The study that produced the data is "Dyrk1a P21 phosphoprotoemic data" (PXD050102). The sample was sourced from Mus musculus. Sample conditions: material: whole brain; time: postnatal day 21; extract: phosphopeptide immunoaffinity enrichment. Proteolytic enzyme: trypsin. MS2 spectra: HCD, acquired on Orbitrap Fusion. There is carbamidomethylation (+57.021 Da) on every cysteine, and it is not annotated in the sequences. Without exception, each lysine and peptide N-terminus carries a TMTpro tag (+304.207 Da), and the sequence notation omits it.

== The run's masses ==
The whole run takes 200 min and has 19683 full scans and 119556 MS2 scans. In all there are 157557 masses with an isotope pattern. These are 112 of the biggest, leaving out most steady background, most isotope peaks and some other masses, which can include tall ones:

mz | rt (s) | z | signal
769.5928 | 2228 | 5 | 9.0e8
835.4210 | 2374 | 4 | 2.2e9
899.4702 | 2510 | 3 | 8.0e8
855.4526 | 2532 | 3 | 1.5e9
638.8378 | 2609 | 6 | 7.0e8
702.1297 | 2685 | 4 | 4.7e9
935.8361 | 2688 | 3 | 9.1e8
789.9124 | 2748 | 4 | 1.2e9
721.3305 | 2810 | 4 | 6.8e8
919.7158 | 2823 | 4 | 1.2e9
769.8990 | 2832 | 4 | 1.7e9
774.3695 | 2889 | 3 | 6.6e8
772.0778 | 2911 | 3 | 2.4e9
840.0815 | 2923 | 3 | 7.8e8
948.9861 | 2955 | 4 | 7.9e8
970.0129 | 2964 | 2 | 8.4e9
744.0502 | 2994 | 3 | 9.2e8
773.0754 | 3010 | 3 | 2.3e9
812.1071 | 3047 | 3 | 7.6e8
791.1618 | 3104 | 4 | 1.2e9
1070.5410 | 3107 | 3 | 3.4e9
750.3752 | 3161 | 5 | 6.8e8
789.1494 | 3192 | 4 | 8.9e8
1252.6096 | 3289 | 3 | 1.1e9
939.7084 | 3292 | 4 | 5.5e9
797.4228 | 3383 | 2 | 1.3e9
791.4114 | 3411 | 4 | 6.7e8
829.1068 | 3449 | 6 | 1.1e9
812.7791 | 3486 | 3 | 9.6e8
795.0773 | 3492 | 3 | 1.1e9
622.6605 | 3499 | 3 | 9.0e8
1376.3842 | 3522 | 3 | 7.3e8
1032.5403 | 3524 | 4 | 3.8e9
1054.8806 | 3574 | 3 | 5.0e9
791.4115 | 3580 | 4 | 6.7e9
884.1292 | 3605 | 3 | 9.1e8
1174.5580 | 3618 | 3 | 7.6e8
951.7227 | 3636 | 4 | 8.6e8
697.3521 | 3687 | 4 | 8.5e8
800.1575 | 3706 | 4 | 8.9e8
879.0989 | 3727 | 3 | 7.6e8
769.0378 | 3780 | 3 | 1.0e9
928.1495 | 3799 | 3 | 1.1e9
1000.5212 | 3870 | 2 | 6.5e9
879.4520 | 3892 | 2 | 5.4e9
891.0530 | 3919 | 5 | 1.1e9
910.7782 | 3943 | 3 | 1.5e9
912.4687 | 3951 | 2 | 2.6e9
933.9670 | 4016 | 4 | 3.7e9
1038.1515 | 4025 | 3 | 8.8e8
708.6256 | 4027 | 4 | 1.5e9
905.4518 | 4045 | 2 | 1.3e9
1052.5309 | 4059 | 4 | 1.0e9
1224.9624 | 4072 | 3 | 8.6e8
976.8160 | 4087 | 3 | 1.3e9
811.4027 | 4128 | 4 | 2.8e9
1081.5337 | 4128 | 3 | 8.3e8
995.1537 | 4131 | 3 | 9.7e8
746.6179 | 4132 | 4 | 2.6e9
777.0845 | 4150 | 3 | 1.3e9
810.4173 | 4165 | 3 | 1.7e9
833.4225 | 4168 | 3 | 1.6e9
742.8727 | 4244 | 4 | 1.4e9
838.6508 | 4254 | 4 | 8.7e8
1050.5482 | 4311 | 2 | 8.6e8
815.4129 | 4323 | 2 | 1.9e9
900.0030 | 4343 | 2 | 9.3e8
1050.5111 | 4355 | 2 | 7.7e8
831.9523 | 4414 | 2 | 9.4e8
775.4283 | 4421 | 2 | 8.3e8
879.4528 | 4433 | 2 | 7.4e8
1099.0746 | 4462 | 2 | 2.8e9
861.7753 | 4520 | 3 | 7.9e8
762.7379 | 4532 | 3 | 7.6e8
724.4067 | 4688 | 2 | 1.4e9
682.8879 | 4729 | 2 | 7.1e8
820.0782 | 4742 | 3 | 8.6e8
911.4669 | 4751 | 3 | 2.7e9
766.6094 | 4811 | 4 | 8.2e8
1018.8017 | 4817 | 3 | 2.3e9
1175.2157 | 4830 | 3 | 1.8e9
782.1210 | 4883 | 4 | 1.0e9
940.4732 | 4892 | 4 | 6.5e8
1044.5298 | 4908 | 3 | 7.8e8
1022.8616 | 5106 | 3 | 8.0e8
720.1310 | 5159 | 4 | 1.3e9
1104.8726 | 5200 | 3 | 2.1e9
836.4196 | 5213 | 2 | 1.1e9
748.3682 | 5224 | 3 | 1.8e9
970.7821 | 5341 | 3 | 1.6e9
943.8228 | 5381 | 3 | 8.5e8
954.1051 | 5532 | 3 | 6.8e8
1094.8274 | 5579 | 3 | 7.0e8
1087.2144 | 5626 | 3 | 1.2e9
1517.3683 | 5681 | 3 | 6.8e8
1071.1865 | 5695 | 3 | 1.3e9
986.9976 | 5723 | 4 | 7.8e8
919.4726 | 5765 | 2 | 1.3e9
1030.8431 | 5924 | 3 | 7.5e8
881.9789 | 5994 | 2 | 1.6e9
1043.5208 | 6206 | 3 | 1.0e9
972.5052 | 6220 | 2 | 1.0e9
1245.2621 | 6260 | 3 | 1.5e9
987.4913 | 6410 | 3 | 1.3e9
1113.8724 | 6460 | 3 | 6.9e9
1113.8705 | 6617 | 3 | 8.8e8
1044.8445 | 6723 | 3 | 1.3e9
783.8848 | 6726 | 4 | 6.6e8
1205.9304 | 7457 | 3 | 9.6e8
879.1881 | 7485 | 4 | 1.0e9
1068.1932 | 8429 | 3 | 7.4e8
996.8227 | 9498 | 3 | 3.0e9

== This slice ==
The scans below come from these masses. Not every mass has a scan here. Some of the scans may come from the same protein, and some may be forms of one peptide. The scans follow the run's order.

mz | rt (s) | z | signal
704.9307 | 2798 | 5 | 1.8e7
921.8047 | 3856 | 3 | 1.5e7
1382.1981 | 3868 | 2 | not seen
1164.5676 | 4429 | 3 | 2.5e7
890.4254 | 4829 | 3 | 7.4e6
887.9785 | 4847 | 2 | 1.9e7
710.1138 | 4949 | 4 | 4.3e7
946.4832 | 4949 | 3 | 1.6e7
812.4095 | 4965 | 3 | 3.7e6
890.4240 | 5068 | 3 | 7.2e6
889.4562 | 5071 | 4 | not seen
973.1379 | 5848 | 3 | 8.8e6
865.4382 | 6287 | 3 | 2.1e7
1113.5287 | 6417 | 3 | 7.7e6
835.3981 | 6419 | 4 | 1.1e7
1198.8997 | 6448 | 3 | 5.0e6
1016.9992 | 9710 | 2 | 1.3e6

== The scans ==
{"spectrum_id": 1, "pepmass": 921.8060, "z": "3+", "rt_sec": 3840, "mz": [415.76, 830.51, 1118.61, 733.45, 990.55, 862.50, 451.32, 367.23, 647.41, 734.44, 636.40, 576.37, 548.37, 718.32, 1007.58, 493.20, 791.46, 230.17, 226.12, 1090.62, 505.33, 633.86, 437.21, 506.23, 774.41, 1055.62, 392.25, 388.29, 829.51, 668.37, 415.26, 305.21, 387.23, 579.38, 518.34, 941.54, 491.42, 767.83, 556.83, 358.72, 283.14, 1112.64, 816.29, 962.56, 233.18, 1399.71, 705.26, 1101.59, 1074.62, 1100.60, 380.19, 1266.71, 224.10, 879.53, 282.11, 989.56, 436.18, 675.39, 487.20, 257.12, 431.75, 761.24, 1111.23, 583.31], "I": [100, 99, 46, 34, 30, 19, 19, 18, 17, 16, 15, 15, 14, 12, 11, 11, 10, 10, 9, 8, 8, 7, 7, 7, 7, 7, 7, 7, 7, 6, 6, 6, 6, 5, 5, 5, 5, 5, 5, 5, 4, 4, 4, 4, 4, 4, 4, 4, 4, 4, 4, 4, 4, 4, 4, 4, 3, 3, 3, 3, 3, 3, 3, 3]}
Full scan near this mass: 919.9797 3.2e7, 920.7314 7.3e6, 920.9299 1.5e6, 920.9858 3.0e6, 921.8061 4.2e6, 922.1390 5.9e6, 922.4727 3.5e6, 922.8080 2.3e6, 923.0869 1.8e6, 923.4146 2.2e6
What it could be:
1. SLAASGAQQPDS(+79.97)PGGPQPPGQK (confidence 99%)
Source protein: Intracellular hyaluronan-binding protein 4 (Habp4, Q9JKS5)
Peak annotations:
y(1)+ 451.32
y(2)+ 579.38
y(3)+ 636.40
y(4)+ 733.45
y(4)++ 367.23
y(5)+ 830.51
y(5)++ 415.76
y(7)+ 1055.62
y(8)+ 1112.64
y(8)++ 556.83
y(10)+ 1266.71
y(10)++ 633.86
b(1)+ 392.25
b(2)+ 505.33
b(3)+ 576.37
b(4)+ 647.41
b(5)+ 734.44
b(6)+ 791.46
b(7)+ 862.50
b(8)+ 990.55
b(9)+ 1118.61
y(4)-NH3++ 358.72
y(6)-NH3+ 941.54
y(11)-H3PO4++ 668.37
y(13)-H3PO4++ 774.41
b(9)-H2O+ 1100.60
b(9)-NH3+ 1101.59
b(12)-H3PO4+ 1399.71
a(3)+ 548.37
a(8)+ 962.56
a(9)+ 1090.62
internal-QP 226.12
internal-QQ 257.12
internal-GPQ 283.14
internal-GPQP 380.19
internal-PGGPQ 437.21
whole tag 305.21

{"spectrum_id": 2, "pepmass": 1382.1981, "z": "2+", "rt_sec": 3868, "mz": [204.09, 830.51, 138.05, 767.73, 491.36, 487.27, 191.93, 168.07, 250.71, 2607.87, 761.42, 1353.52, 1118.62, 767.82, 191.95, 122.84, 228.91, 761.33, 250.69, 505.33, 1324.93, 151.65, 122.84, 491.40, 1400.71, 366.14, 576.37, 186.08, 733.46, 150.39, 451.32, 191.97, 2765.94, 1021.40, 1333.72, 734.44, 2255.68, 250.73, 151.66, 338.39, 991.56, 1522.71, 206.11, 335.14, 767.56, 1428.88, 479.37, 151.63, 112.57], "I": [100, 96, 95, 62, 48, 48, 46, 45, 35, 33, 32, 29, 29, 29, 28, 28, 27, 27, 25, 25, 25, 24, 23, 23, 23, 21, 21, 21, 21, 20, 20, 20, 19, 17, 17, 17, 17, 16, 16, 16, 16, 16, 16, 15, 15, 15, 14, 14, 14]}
Same neutral mass as scan 1, at another charge and at about the same time. The peaks in common include that scan's b(2)+, b(3)+, b(5)+, b(9)+, y(1)+, y(4)+ and y(5)+.
What it could be:
1. SLAASGAQQPDS(+79.97)PGGPQPPGQK (confidence 90%)
Source protein: Intracellular hyaluronan-binding protein 4 (Habp4, Q9JKS5)
Peak annotations:
y(1)+ 451.32
y(4)+ 733.46
y(5)+ 830.51
b(2)+ 505.33
b(3)+ 576.37
b(5)+ 734.44
b(9)+ 1118.62

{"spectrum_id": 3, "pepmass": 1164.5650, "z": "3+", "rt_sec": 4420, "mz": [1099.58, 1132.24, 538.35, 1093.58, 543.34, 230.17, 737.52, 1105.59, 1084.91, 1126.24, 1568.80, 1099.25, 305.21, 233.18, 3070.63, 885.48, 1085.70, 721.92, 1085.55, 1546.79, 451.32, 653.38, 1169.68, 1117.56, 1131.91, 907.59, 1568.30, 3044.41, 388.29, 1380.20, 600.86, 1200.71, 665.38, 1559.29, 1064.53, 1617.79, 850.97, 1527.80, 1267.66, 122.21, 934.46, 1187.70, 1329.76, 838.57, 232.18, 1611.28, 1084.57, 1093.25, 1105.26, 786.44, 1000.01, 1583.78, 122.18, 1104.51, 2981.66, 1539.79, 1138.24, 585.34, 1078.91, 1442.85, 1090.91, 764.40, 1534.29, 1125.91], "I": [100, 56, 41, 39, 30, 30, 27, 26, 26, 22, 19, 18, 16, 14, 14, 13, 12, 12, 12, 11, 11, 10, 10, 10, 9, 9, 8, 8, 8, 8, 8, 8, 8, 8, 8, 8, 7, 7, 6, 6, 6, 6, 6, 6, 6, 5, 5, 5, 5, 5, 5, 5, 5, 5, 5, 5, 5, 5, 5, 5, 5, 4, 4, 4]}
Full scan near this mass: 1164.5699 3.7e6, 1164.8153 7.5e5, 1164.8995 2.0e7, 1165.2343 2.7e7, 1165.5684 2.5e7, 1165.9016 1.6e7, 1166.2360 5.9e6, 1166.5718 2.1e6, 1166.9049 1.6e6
What it could be:
1. KTQSFYMSSAGPSEYCPSERTINEI selected as M+1 (confidence 20%)
2. KTQSFYMSSAGPSEYCPSERTIN(+0.98)EI (confidence 15%)
Deamidation and a 13C precursor both add about 1 Da.
Source protein: Protein spire homolog 1 (Spire1, Q52KF3), if the peptide is right
Peak annotations, assuming the first:
b(1)+ 737.52
b(2)+ 838.57
b(5)+ 1200.71
b(5)++ 600.86
whole tag 305.21

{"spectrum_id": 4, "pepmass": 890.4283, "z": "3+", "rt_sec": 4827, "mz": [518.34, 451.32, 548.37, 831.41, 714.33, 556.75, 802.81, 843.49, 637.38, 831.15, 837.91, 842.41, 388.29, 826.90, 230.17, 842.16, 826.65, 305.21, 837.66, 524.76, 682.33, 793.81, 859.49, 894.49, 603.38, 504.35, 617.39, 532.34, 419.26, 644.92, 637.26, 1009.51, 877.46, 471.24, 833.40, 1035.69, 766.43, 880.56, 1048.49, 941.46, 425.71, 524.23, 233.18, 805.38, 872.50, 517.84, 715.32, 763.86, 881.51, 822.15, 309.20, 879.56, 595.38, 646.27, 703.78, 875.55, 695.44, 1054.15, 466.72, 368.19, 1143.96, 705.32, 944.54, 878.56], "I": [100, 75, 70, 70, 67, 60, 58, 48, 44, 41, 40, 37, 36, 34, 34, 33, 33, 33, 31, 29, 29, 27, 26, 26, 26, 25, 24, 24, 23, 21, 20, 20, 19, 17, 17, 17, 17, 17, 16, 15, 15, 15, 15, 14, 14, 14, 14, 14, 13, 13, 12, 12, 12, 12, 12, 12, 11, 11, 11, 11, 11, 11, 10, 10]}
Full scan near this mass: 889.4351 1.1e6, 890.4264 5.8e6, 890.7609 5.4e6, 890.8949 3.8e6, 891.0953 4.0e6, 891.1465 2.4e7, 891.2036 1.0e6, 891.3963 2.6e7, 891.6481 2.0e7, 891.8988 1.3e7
What it could be:
1. SM(+15.99)SHSFDLSDVTTPES(+79.97)PK (confidence 99%)
Source protein: Protein spire homolog 1 (Spire1, Q52KF3)
Peak annotations:
y(1)+ 451.32
y(2)+ 548.37
y(5)+ 941.46
y(5)++ 471.24
b(5)++ 425.71
b(7)++ 556.75
b(10)++ 714.33
b(11)++ 763.86
y(3)-H3PO4+ 617.39
y(3)-H3PO4++ 309.20
y(5)-H3PO4+ 843.49
y(6)-H3PO4+ 944.54
b(10)-H2O++ 705.32
b(12)-H2O++ 805.38
whole tag 305.21

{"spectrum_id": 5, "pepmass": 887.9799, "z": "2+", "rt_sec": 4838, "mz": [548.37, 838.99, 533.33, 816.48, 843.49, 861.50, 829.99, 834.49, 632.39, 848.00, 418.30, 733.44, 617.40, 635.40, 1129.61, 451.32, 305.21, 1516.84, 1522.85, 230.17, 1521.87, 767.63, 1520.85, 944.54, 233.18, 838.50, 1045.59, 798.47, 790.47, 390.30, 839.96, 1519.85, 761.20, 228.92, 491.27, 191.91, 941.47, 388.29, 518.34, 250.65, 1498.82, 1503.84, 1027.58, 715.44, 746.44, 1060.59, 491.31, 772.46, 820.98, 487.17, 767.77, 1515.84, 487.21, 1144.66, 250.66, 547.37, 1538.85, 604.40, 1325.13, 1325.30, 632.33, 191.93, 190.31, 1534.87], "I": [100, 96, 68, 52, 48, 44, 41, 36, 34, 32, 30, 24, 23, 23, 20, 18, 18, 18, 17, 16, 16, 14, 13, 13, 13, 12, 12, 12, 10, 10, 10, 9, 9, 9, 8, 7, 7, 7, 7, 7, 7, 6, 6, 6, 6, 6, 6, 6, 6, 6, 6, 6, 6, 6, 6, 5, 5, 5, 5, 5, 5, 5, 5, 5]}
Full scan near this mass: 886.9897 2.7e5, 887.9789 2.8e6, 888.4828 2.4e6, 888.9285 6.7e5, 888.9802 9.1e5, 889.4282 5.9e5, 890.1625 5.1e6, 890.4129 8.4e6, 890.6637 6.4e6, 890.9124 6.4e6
What it could be:
1. LDVTTPES(+79.97)PK (confidence 98%)
Source protein: a variant or close relative of Protein spire homolog 1 (Spire1, Q52KF3)
Peak annotations:
y(1)+ 451.32
y(2)+ 548.37
y(5)+ 941.47
b(1)+ 418.30
b(2)+ 533.33
b(3)+ 632.39
b(4)+ 733.44
b(5)+ 834.49
b(7)+ 1060.59
y(3)-H3PO4+ 617.40
y(4)-H3PO4+ 746.44
y(5)-H3PO4+ 843.49
y(6)-H3PO4+ 944.54
y(7)-H3PO4+ 1045.59
y(8)-H3PO4+ 1144.66
b(4)-H2O+ 715.44
b(5)-H2O+ 816.48
b(8)-H3PO4+ 1129.61
a(1)+ 390.30
a(3)+ 604.40
prec-H3PO4++ 838.99
whole tag 305.21

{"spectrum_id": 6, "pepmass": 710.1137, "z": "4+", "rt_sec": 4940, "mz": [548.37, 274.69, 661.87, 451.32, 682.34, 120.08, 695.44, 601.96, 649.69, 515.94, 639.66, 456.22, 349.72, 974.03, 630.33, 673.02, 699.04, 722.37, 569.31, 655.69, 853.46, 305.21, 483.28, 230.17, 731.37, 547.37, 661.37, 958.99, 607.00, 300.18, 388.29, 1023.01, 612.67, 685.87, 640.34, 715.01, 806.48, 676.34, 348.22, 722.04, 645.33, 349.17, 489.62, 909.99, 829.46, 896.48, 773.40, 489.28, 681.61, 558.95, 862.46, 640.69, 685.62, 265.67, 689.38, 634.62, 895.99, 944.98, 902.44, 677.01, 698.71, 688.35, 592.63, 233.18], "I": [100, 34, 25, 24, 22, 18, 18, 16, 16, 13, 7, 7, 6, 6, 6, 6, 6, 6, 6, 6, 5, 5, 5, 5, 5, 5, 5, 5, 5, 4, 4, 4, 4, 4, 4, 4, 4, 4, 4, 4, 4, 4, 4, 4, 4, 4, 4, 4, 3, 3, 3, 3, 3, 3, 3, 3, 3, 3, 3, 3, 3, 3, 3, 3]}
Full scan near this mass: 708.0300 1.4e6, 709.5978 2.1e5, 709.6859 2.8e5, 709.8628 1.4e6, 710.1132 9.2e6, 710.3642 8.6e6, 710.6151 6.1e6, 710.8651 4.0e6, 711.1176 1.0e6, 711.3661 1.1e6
What it could be:
1. S(+79.97)RS(+79.97)VDKSDEELQFPK (confidence 98%)
Source protein: Protein spire homolog 1 (Spire1, Q52KF3)
Peak annotations:
y(1)+ 451.32
y(2)+ 548.37
y(2)++ 274.69
y(3)+ 695.44
y(3)++ 348.22
b(10)+++ 634.62
b(12)+++ 715.01
y(4)-NH3+ 806.48
b(2)-H3PO4++ 265.67
b(3)-H3PO4++ 349.17
b(5)-H3PO4++ 456.22
b(8)-H3PO4++ 773.40
b(10)-H3PO4++ 902.44
b(11)-H3PO4++ 958.99
b(12)-H3PO4++ 1023.01
prec-H3PO4++++ 685.62
immonium F 120.08
whole tag 305.21
prec-H3PO4++++ iso1 685.87

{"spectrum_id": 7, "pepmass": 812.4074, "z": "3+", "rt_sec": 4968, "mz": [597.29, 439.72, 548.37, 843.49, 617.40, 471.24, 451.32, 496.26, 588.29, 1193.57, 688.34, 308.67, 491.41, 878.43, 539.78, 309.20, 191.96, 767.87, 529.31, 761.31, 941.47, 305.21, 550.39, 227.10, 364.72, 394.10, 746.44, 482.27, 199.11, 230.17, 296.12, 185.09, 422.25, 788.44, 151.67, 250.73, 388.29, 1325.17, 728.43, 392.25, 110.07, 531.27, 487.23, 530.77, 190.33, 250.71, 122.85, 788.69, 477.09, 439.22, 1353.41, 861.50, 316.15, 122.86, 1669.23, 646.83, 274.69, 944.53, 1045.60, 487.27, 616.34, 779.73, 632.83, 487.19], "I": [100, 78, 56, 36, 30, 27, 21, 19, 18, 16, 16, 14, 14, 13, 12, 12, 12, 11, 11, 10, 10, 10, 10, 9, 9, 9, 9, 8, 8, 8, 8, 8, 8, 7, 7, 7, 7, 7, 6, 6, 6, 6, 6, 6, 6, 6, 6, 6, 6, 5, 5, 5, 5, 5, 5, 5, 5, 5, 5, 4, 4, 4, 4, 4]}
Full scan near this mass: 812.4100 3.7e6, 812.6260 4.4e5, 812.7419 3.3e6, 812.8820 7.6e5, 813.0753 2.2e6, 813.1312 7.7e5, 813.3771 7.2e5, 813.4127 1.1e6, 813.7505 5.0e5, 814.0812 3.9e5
Against scan 4, the neutral mass is about 234.06 Da lighter. Recurring here: that scan's y(1)+, y(2)+, y(5)+ and y(5)++. Moved by the same mass, divided by the ion's charge: that scan's b(5)++ to 308.67 (b(3)++ here), b(7)++ to 439.72 (b(5)++ here), b(10)++ to 597.29 (b(8)++ here), b(11)++ to 646.83 (b(9)++ here).
What it could be:
1. SHSFDLSDVTTPES(+79.97)PK (confidence 99%)
Source protein: Protein spire homolog 1 (Spire1, Q52KF3)
Peak annotations:
y(1)+ 451.32
y(2)+ 548.37
y(2)++ 274.69
y(5)+ 941.47
y(5)++ 471.24
b(1)+ 392.25
b(2)+ 529.31
b(3)+ 616.34
b(3)++ 308.67
b(5)+ 878.43
b(5)++ 439.72
b(6)++ 496.26
b(7)++ 539.78
b(8)+ 1193.57
b(8)++ 597.29
b(9)++ 646.83
y(3)-H3PO4+ 617.40
y(3)-H3PO4++ 309.20
y(4)-H3PO4+ 746.44
y(5)-H3PO4+ 843.49
y(5)-H3PO4++ 422.25
y(6)-H3PO4+ 944.53
b(7)-H2O++ 530.77
b(8)-H2O++ 588.29
b(10)-H2O++ 688.34
internal-TP 199.11
internal-PE 227.10
internal-DLS 316.15
internal-PES(+79.97) 394.10
immonium H 110.07
whole tag 305.21
b(7)-H2O++ iso1 531.27

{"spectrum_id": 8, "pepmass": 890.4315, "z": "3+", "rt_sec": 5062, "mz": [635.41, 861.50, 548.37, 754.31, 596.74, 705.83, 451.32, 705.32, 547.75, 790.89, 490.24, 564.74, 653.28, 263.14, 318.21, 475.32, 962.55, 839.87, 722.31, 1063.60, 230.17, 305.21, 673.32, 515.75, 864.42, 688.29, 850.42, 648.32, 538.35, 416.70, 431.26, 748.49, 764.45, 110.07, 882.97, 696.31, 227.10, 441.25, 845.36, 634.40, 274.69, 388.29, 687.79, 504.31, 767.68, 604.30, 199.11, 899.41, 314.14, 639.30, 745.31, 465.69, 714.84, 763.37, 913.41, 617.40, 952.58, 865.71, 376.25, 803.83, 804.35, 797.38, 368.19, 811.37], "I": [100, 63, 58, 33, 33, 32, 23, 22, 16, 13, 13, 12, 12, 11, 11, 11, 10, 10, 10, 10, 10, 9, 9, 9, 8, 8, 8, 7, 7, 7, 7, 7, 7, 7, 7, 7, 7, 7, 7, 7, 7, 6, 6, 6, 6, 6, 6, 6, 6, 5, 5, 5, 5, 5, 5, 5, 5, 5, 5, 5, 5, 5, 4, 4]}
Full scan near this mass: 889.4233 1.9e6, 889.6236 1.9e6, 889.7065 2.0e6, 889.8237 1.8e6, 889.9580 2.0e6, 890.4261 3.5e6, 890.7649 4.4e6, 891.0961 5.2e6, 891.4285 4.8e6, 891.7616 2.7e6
Relative to scan 7, this peptide measures about 234.07 Da heavier. Recurring here: scan 7's y(1)+, y(2)+ and y(2)++. Moved by the same mass: scan 7's b(2)+ to 763.37 (b(4)+ here).
What it could be:
1. SM(+15.99)SHS(+79.97)FDLSDVTTPESPK (confidence 90%)
2. SM(+15.99)S(+79.97)HSFDLSDVTTPESPK (confidence 5%)
The peaks do not settle the modification site.
Source protein: Protein spire homolog 1 (Spire1, Q52KF3)
Peak annotations, assuming the first:
y(1)+ 451.32
y(2)+ 548.37
y(2)++ 274.69
y(3)+ 635.41
y(3)++ 318.21
y(4)+ 764.45
y(5)+ 861.50
y(5)++ 431.26
y(6)+ 962.55
y(7)+ 1063.60
b(4)+ 763.37
b(5)++ 465.69
b(7)++ 596.74
b(8)++ 653.28
b(10)++ 754.31
y(3)-H2O+ 617.40
b(5)-H3PO4++ 416.70
b(6)-H3PO4++ 490.24
b(7)-H3PO4++ 547.75
b(8)-H3PO4++ 604.30
b(9)-H2O++ 687.79
b(10)-H3PO4++ 705.32
b(10)-H2O++ 745.31
b(12)-H2O++ 845.36
internal-TP 199.11
internal-PE 227.10
internal-PES 314.14
immonium H 110.07
whole tag 305.21
b(9)-H2O++ iso1 688.29
b(10)-H3PO4++ iso1 705.83

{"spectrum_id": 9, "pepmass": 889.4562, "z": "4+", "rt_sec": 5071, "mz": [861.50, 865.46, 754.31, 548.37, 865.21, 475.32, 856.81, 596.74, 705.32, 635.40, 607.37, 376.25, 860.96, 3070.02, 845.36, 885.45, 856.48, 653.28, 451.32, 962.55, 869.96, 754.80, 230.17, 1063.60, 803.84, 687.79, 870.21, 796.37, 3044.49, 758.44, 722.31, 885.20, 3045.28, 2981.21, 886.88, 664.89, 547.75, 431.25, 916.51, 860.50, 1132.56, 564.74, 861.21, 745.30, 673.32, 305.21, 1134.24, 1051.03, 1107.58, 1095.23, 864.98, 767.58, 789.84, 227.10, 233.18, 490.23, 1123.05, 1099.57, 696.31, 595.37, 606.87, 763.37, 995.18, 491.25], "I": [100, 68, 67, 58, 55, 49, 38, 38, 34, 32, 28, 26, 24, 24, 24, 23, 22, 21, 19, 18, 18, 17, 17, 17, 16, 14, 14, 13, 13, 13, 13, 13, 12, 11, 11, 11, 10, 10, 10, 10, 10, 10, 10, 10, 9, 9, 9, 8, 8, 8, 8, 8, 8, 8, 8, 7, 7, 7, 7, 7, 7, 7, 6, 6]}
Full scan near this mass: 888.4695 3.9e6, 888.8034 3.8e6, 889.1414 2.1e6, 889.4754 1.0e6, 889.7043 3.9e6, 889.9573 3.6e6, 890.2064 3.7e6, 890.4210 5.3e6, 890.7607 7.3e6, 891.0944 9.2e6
What it could be:
1. SRLVRPLSMS(+79.97)HS(+79.97)FDLSDVTTPESPK (confidence 15%)
2. S(+79.97)RLVRPLSMS(+79.97)HSFDLSDVTTPESPK (confidence 10%)
3. SRLVRPLSMSHS(+79.97)FDLS(+79.97)DVTTPESPK (confidence 10%)
4. S(+79.97)RLVRPLS(+79.97)MSHSFDLSDVTTPESPK (confidence 10%)
The peaks do not settle the modification site.
Source protein: Protein spire homolog 1 (Spire1, Q52KF3), if the peptide is right
Peak annotations, assuming the first:
y(1)+ 451.32
y(2)+ 548.37
y(3)+ 635.40
y(5)+ 861.50
y(5)++ 431.25
y(6)+ 962.55
y(7)+ 1063.60
b(7)+++ 376.25
whole tag 305.21

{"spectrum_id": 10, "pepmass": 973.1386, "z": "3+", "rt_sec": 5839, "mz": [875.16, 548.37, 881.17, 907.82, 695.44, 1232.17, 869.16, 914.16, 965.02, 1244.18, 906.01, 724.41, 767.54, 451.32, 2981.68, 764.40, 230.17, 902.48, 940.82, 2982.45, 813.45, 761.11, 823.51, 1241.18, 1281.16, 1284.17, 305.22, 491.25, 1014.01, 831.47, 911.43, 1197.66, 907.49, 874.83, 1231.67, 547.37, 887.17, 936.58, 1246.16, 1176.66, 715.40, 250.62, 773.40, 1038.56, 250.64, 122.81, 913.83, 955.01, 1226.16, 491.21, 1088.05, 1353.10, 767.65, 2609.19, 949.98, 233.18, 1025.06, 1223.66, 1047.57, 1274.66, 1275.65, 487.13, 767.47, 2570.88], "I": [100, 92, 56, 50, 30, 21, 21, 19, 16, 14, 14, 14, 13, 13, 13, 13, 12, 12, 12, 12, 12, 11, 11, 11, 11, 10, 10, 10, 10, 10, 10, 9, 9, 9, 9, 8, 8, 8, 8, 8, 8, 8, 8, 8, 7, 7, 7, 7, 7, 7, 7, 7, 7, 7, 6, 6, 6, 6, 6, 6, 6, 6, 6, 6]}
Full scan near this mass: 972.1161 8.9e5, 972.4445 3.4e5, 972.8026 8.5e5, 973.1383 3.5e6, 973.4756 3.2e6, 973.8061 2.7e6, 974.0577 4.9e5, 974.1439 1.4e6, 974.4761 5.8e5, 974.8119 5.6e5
Relative to scan 6, the neutral mass is about 79.97 Da heavier. The peaks in common include that scan's y(1)+, y(2)+ and y(3)+.
What it could be:
1. S(+79.97)RS(+79.97)VDKS(+79.97)DEELQFPK (confidence 80%)
Source protein: Protein spire homolog 1 (Spire1, Q52KF3), if the peptide is right
Peak annotations:
y(1)+ 451.32
y(2)+ 548.37
y(3)+ 695.44
y(4)+ 823.51
y(5)+ 936.58
y(10)++ 955.01
y(7)-H2O+ 1176.66
y(10)-H3PO4++ 906.01
b(5)-H3PO4+ 911.43
whole tag 305.22

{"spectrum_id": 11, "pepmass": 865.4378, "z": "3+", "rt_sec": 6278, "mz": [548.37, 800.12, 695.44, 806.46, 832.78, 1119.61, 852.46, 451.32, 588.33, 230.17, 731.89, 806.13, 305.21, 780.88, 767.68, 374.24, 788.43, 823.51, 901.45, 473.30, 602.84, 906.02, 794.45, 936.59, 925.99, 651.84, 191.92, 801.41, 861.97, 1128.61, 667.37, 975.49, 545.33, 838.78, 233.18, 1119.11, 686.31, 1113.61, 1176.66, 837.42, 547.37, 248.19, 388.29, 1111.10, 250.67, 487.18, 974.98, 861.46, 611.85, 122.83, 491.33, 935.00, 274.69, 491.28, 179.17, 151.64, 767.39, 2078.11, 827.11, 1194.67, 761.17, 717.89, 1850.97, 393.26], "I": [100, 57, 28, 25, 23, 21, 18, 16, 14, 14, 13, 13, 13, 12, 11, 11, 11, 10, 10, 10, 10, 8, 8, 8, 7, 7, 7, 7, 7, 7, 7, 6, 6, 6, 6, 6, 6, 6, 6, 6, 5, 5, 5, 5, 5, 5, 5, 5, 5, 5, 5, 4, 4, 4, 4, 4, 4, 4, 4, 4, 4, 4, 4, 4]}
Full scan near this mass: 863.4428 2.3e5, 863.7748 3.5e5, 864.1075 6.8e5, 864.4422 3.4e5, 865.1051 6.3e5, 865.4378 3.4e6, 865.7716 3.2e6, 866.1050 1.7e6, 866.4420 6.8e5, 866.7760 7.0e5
Relative to scan 6, the neutral mass is about 243.13 Da lighter. The peaks in common include scan 6's y(1)+, y(2)+, y(2)++ and y(3)+.
What it could be:
1. S(+79.97)VDKS(+79.97)DEELQFPK (confidence 99%)
Source protein: Protein spire homolog 1 (Spire1, Q52KF3)
Peak annotations:
y(1)+ 451.32
y(2)+ 548.37
y(2)++ 274.69
y(3)+ 695.44
y(4)+ 823.51
y(5)+ 936.59
y(7)+ 1194.67
b(3)+ 686.31
y(7)-H2O+ 1176.66
y(10)-H3PO4++ 906.02
b(2)-H3PO4+ 473.30
b(3)-H3PO4+ 588.33
b(6)-H3PO4++ 651.84
b(8)-H3PO4++ 780.88
b(9)-H3PO4++ 837.42
b(10)-H3PO4++ 901.45
b(11)-H3PO4++ 974.98
prec-H3PO4+++ 832.78
whole tag 305.21
b(11)-H3PO4++ iso1 975.49

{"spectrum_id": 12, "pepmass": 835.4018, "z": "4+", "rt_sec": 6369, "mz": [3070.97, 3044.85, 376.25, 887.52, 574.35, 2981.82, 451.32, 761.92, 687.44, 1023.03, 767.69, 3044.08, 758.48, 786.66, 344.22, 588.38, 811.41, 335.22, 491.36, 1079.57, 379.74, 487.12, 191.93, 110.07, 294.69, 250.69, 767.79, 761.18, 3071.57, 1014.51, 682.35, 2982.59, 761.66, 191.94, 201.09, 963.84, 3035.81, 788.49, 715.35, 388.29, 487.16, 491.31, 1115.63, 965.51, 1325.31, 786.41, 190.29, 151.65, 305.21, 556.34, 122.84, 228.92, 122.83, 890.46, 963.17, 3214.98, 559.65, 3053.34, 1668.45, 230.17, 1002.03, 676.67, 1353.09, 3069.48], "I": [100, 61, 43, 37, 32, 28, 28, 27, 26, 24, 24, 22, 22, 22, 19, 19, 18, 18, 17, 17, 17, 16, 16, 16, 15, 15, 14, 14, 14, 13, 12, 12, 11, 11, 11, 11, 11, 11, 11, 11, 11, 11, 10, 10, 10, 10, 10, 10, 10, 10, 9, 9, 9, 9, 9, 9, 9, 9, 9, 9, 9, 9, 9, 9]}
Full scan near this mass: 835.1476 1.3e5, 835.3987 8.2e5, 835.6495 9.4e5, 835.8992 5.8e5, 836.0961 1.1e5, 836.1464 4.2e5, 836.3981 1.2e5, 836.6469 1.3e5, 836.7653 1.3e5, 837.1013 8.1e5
What it could be:
1. APTLAELDS(+79.97)S(+79.97)DS(+79.97)EEEKSLHK (confidence 75%)
Source protein: Protein spire homolog 1 (Spire1, Q52KF3), if the peptide is right
Peak annotations:
y(1)+ 451.32
y(2)+ 588.38
y(2)++ 294.69
y(4)+ 788.49
b(1)+ 376.25
b(3)+ 574.35
b(4)+ 687.44
b(5)+ 758.48
b(6)+ 887.52
b(8)+ 1115.63
b(3)-H2O+ 556.34
immonium H 110.07
whole tag 305.21

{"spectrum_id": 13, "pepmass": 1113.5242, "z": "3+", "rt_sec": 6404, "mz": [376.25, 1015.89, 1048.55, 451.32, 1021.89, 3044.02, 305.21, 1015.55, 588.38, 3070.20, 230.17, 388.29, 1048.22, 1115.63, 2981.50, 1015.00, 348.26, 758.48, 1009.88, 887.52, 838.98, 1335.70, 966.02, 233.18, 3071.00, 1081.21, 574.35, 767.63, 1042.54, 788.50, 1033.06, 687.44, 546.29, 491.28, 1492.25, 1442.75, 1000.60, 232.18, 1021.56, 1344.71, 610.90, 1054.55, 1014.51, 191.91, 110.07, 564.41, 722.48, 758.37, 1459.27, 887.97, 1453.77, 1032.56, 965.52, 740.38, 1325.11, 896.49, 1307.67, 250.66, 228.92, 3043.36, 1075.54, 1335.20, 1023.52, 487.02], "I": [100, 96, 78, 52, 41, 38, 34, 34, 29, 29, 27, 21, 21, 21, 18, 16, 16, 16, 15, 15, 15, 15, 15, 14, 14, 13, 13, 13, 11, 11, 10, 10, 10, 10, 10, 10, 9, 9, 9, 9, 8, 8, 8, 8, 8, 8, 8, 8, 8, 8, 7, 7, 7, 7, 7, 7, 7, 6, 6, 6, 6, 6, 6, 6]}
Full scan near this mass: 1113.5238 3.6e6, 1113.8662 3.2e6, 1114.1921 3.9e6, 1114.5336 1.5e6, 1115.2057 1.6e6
What it could be:
1. APTLAELDS(+79.97)S(+79.97)DS(+79.97)EEEKSLHK (confidence 98%)
Source protein: Protein spire homolog 1 (Spire1, Q52KF3)
Peak annotations:
y(1)+ 451.32
y(2)+ 588.38
y(4)+ 788.50
y(5)++ 610.90
y(9)++ 887.97
b(1)+ 376.25
b(3)+ 574.35
b(4)+ 687.44
b(5)+ 758.48
b(6)+ 887.52
b(7)+ 1000.60
b(8)+ 1115.63
y(9)-H3PO4++ 838.98
y(10)-H3PO4++ 896.49
a(1)+ 348.26
immonium H 110.07
whole tag 305.21

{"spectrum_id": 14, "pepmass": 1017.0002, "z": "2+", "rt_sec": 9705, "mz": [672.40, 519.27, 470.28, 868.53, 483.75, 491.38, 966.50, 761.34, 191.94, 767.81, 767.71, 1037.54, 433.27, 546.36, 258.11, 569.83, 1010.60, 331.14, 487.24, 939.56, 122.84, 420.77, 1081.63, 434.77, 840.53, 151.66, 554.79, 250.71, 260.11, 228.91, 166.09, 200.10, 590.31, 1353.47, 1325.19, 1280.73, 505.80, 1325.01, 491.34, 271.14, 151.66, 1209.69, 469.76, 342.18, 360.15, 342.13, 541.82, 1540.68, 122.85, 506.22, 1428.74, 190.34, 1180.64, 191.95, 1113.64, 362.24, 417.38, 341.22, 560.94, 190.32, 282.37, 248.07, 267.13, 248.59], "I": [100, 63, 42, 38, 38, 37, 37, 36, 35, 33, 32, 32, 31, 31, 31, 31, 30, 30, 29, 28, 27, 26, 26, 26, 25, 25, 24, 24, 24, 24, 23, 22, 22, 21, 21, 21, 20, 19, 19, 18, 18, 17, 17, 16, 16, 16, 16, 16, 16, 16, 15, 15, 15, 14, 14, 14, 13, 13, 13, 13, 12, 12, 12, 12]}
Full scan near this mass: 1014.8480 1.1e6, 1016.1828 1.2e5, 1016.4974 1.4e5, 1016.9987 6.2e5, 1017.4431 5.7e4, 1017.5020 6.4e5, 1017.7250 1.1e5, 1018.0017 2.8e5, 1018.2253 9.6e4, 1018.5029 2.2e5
What it could be:
1. GALGS(+79.97)PVAAAGAAMQETF (confidence 99%)
Source protein: Intracellular hyaluronan-binding protein 4 (Habp4, Q9JKS5)
Peak annotations:
y(1)+ 166.09
y(2)+ 267.13
b(1)+ 362.24
b(2)+ 433.27
b(3)+ 546.36
b(7)+ 966.50
b(8)+ 1037.54
y(4)-H2O+ 506.22
b(5)-H3PO4+ 672.40
b(7)-H3PO4+ 868.53
b(8)-H3PO4+ 939.56
b(9)-H3PO4+ 1010.60
b(10)-H3PO4+ 1081.63
b(12)-H3PO4+ 1209.69
b(13)-H3PO4+ 1280.73
internal-AAG 200.10
internal-AAAG 271.14
internal-AMQ 331.14

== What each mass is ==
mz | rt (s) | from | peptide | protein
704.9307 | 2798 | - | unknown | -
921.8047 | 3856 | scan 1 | SLAASGAQQPDS(+79.97)PGGPQPPGQK | Habp4
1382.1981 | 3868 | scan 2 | SLAASGAQQPDS(+79.97)PGGPQPPGQK | Habp4
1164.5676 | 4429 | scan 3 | KTQSFYMSSAGPSEYCPSERTINEI selected as M+1 (only a guess) | Spire1, if the peptide is right
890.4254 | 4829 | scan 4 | SM(+15.99)SHSFDLSDVTTPES(+79.97)PK | Spire1
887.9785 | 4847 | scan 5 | LDVTTPES(+79.97)PK | a variant or close relative of Spire1
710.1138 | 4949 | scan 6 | S(+79.97)RS(+79.97)VDKSDEELQFPK | Spire1
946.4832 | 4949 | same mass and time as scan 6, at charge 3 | S(+79.97)RS(+79.97)VDKSDEELQFPK | Spire1
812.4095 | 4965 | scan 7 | SHSFDLSDVTTPES(+79.97)PK | Spire1
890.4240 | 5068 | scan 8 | SM(+15.99)SHS(+79.97)FDLSDVTTPESPK (site uncertain) | Spire1
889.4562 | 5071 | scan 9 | SRLVRPLSMS(+79.97)HS(+79.97)FDLSDVTTPESPK (only a guess) | Spire1, if the peptide is right
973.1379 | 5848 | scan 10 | S(+79.97)RS(+79.97)VDKS(+79.97)DEELQFPK (uncertain) | Spire1, if the peptide is right
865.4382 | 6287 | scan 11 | S(+79.97)VDKS(+79.97)DEELQFPK | Spire1
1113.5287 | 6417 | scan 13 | APTLAELDS(+79.97)S(+79.97)DS(+79.97)EEEKSLHK | Spire1
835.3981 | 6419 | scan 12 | APTLAELDS(+79.97)S(+79.97)DS(+79.97)EEEKSLHK (uncertain) | Spire1, if the peptide is right
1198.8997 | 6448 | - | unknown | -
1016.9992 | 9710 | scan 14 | GALGS(+79.97)PVAAAGAAMQETF | Habp4

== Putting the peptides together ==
- Scans 1, 2 and 14: 2 peptides of Intracellular hyaluronan-binding protein 4 (Habp4, Q9JKS5). These scans cover residues 3-20 and 97-118 of its 411 residues.
- Scans 4, 5, 6, 7, 8, 11 and 13: 6 peptides of Protein spire homolog 1 (Spire1, Q52KF3) or of its close relatives. Scans 3, 9, 10 and 12 may belong here too.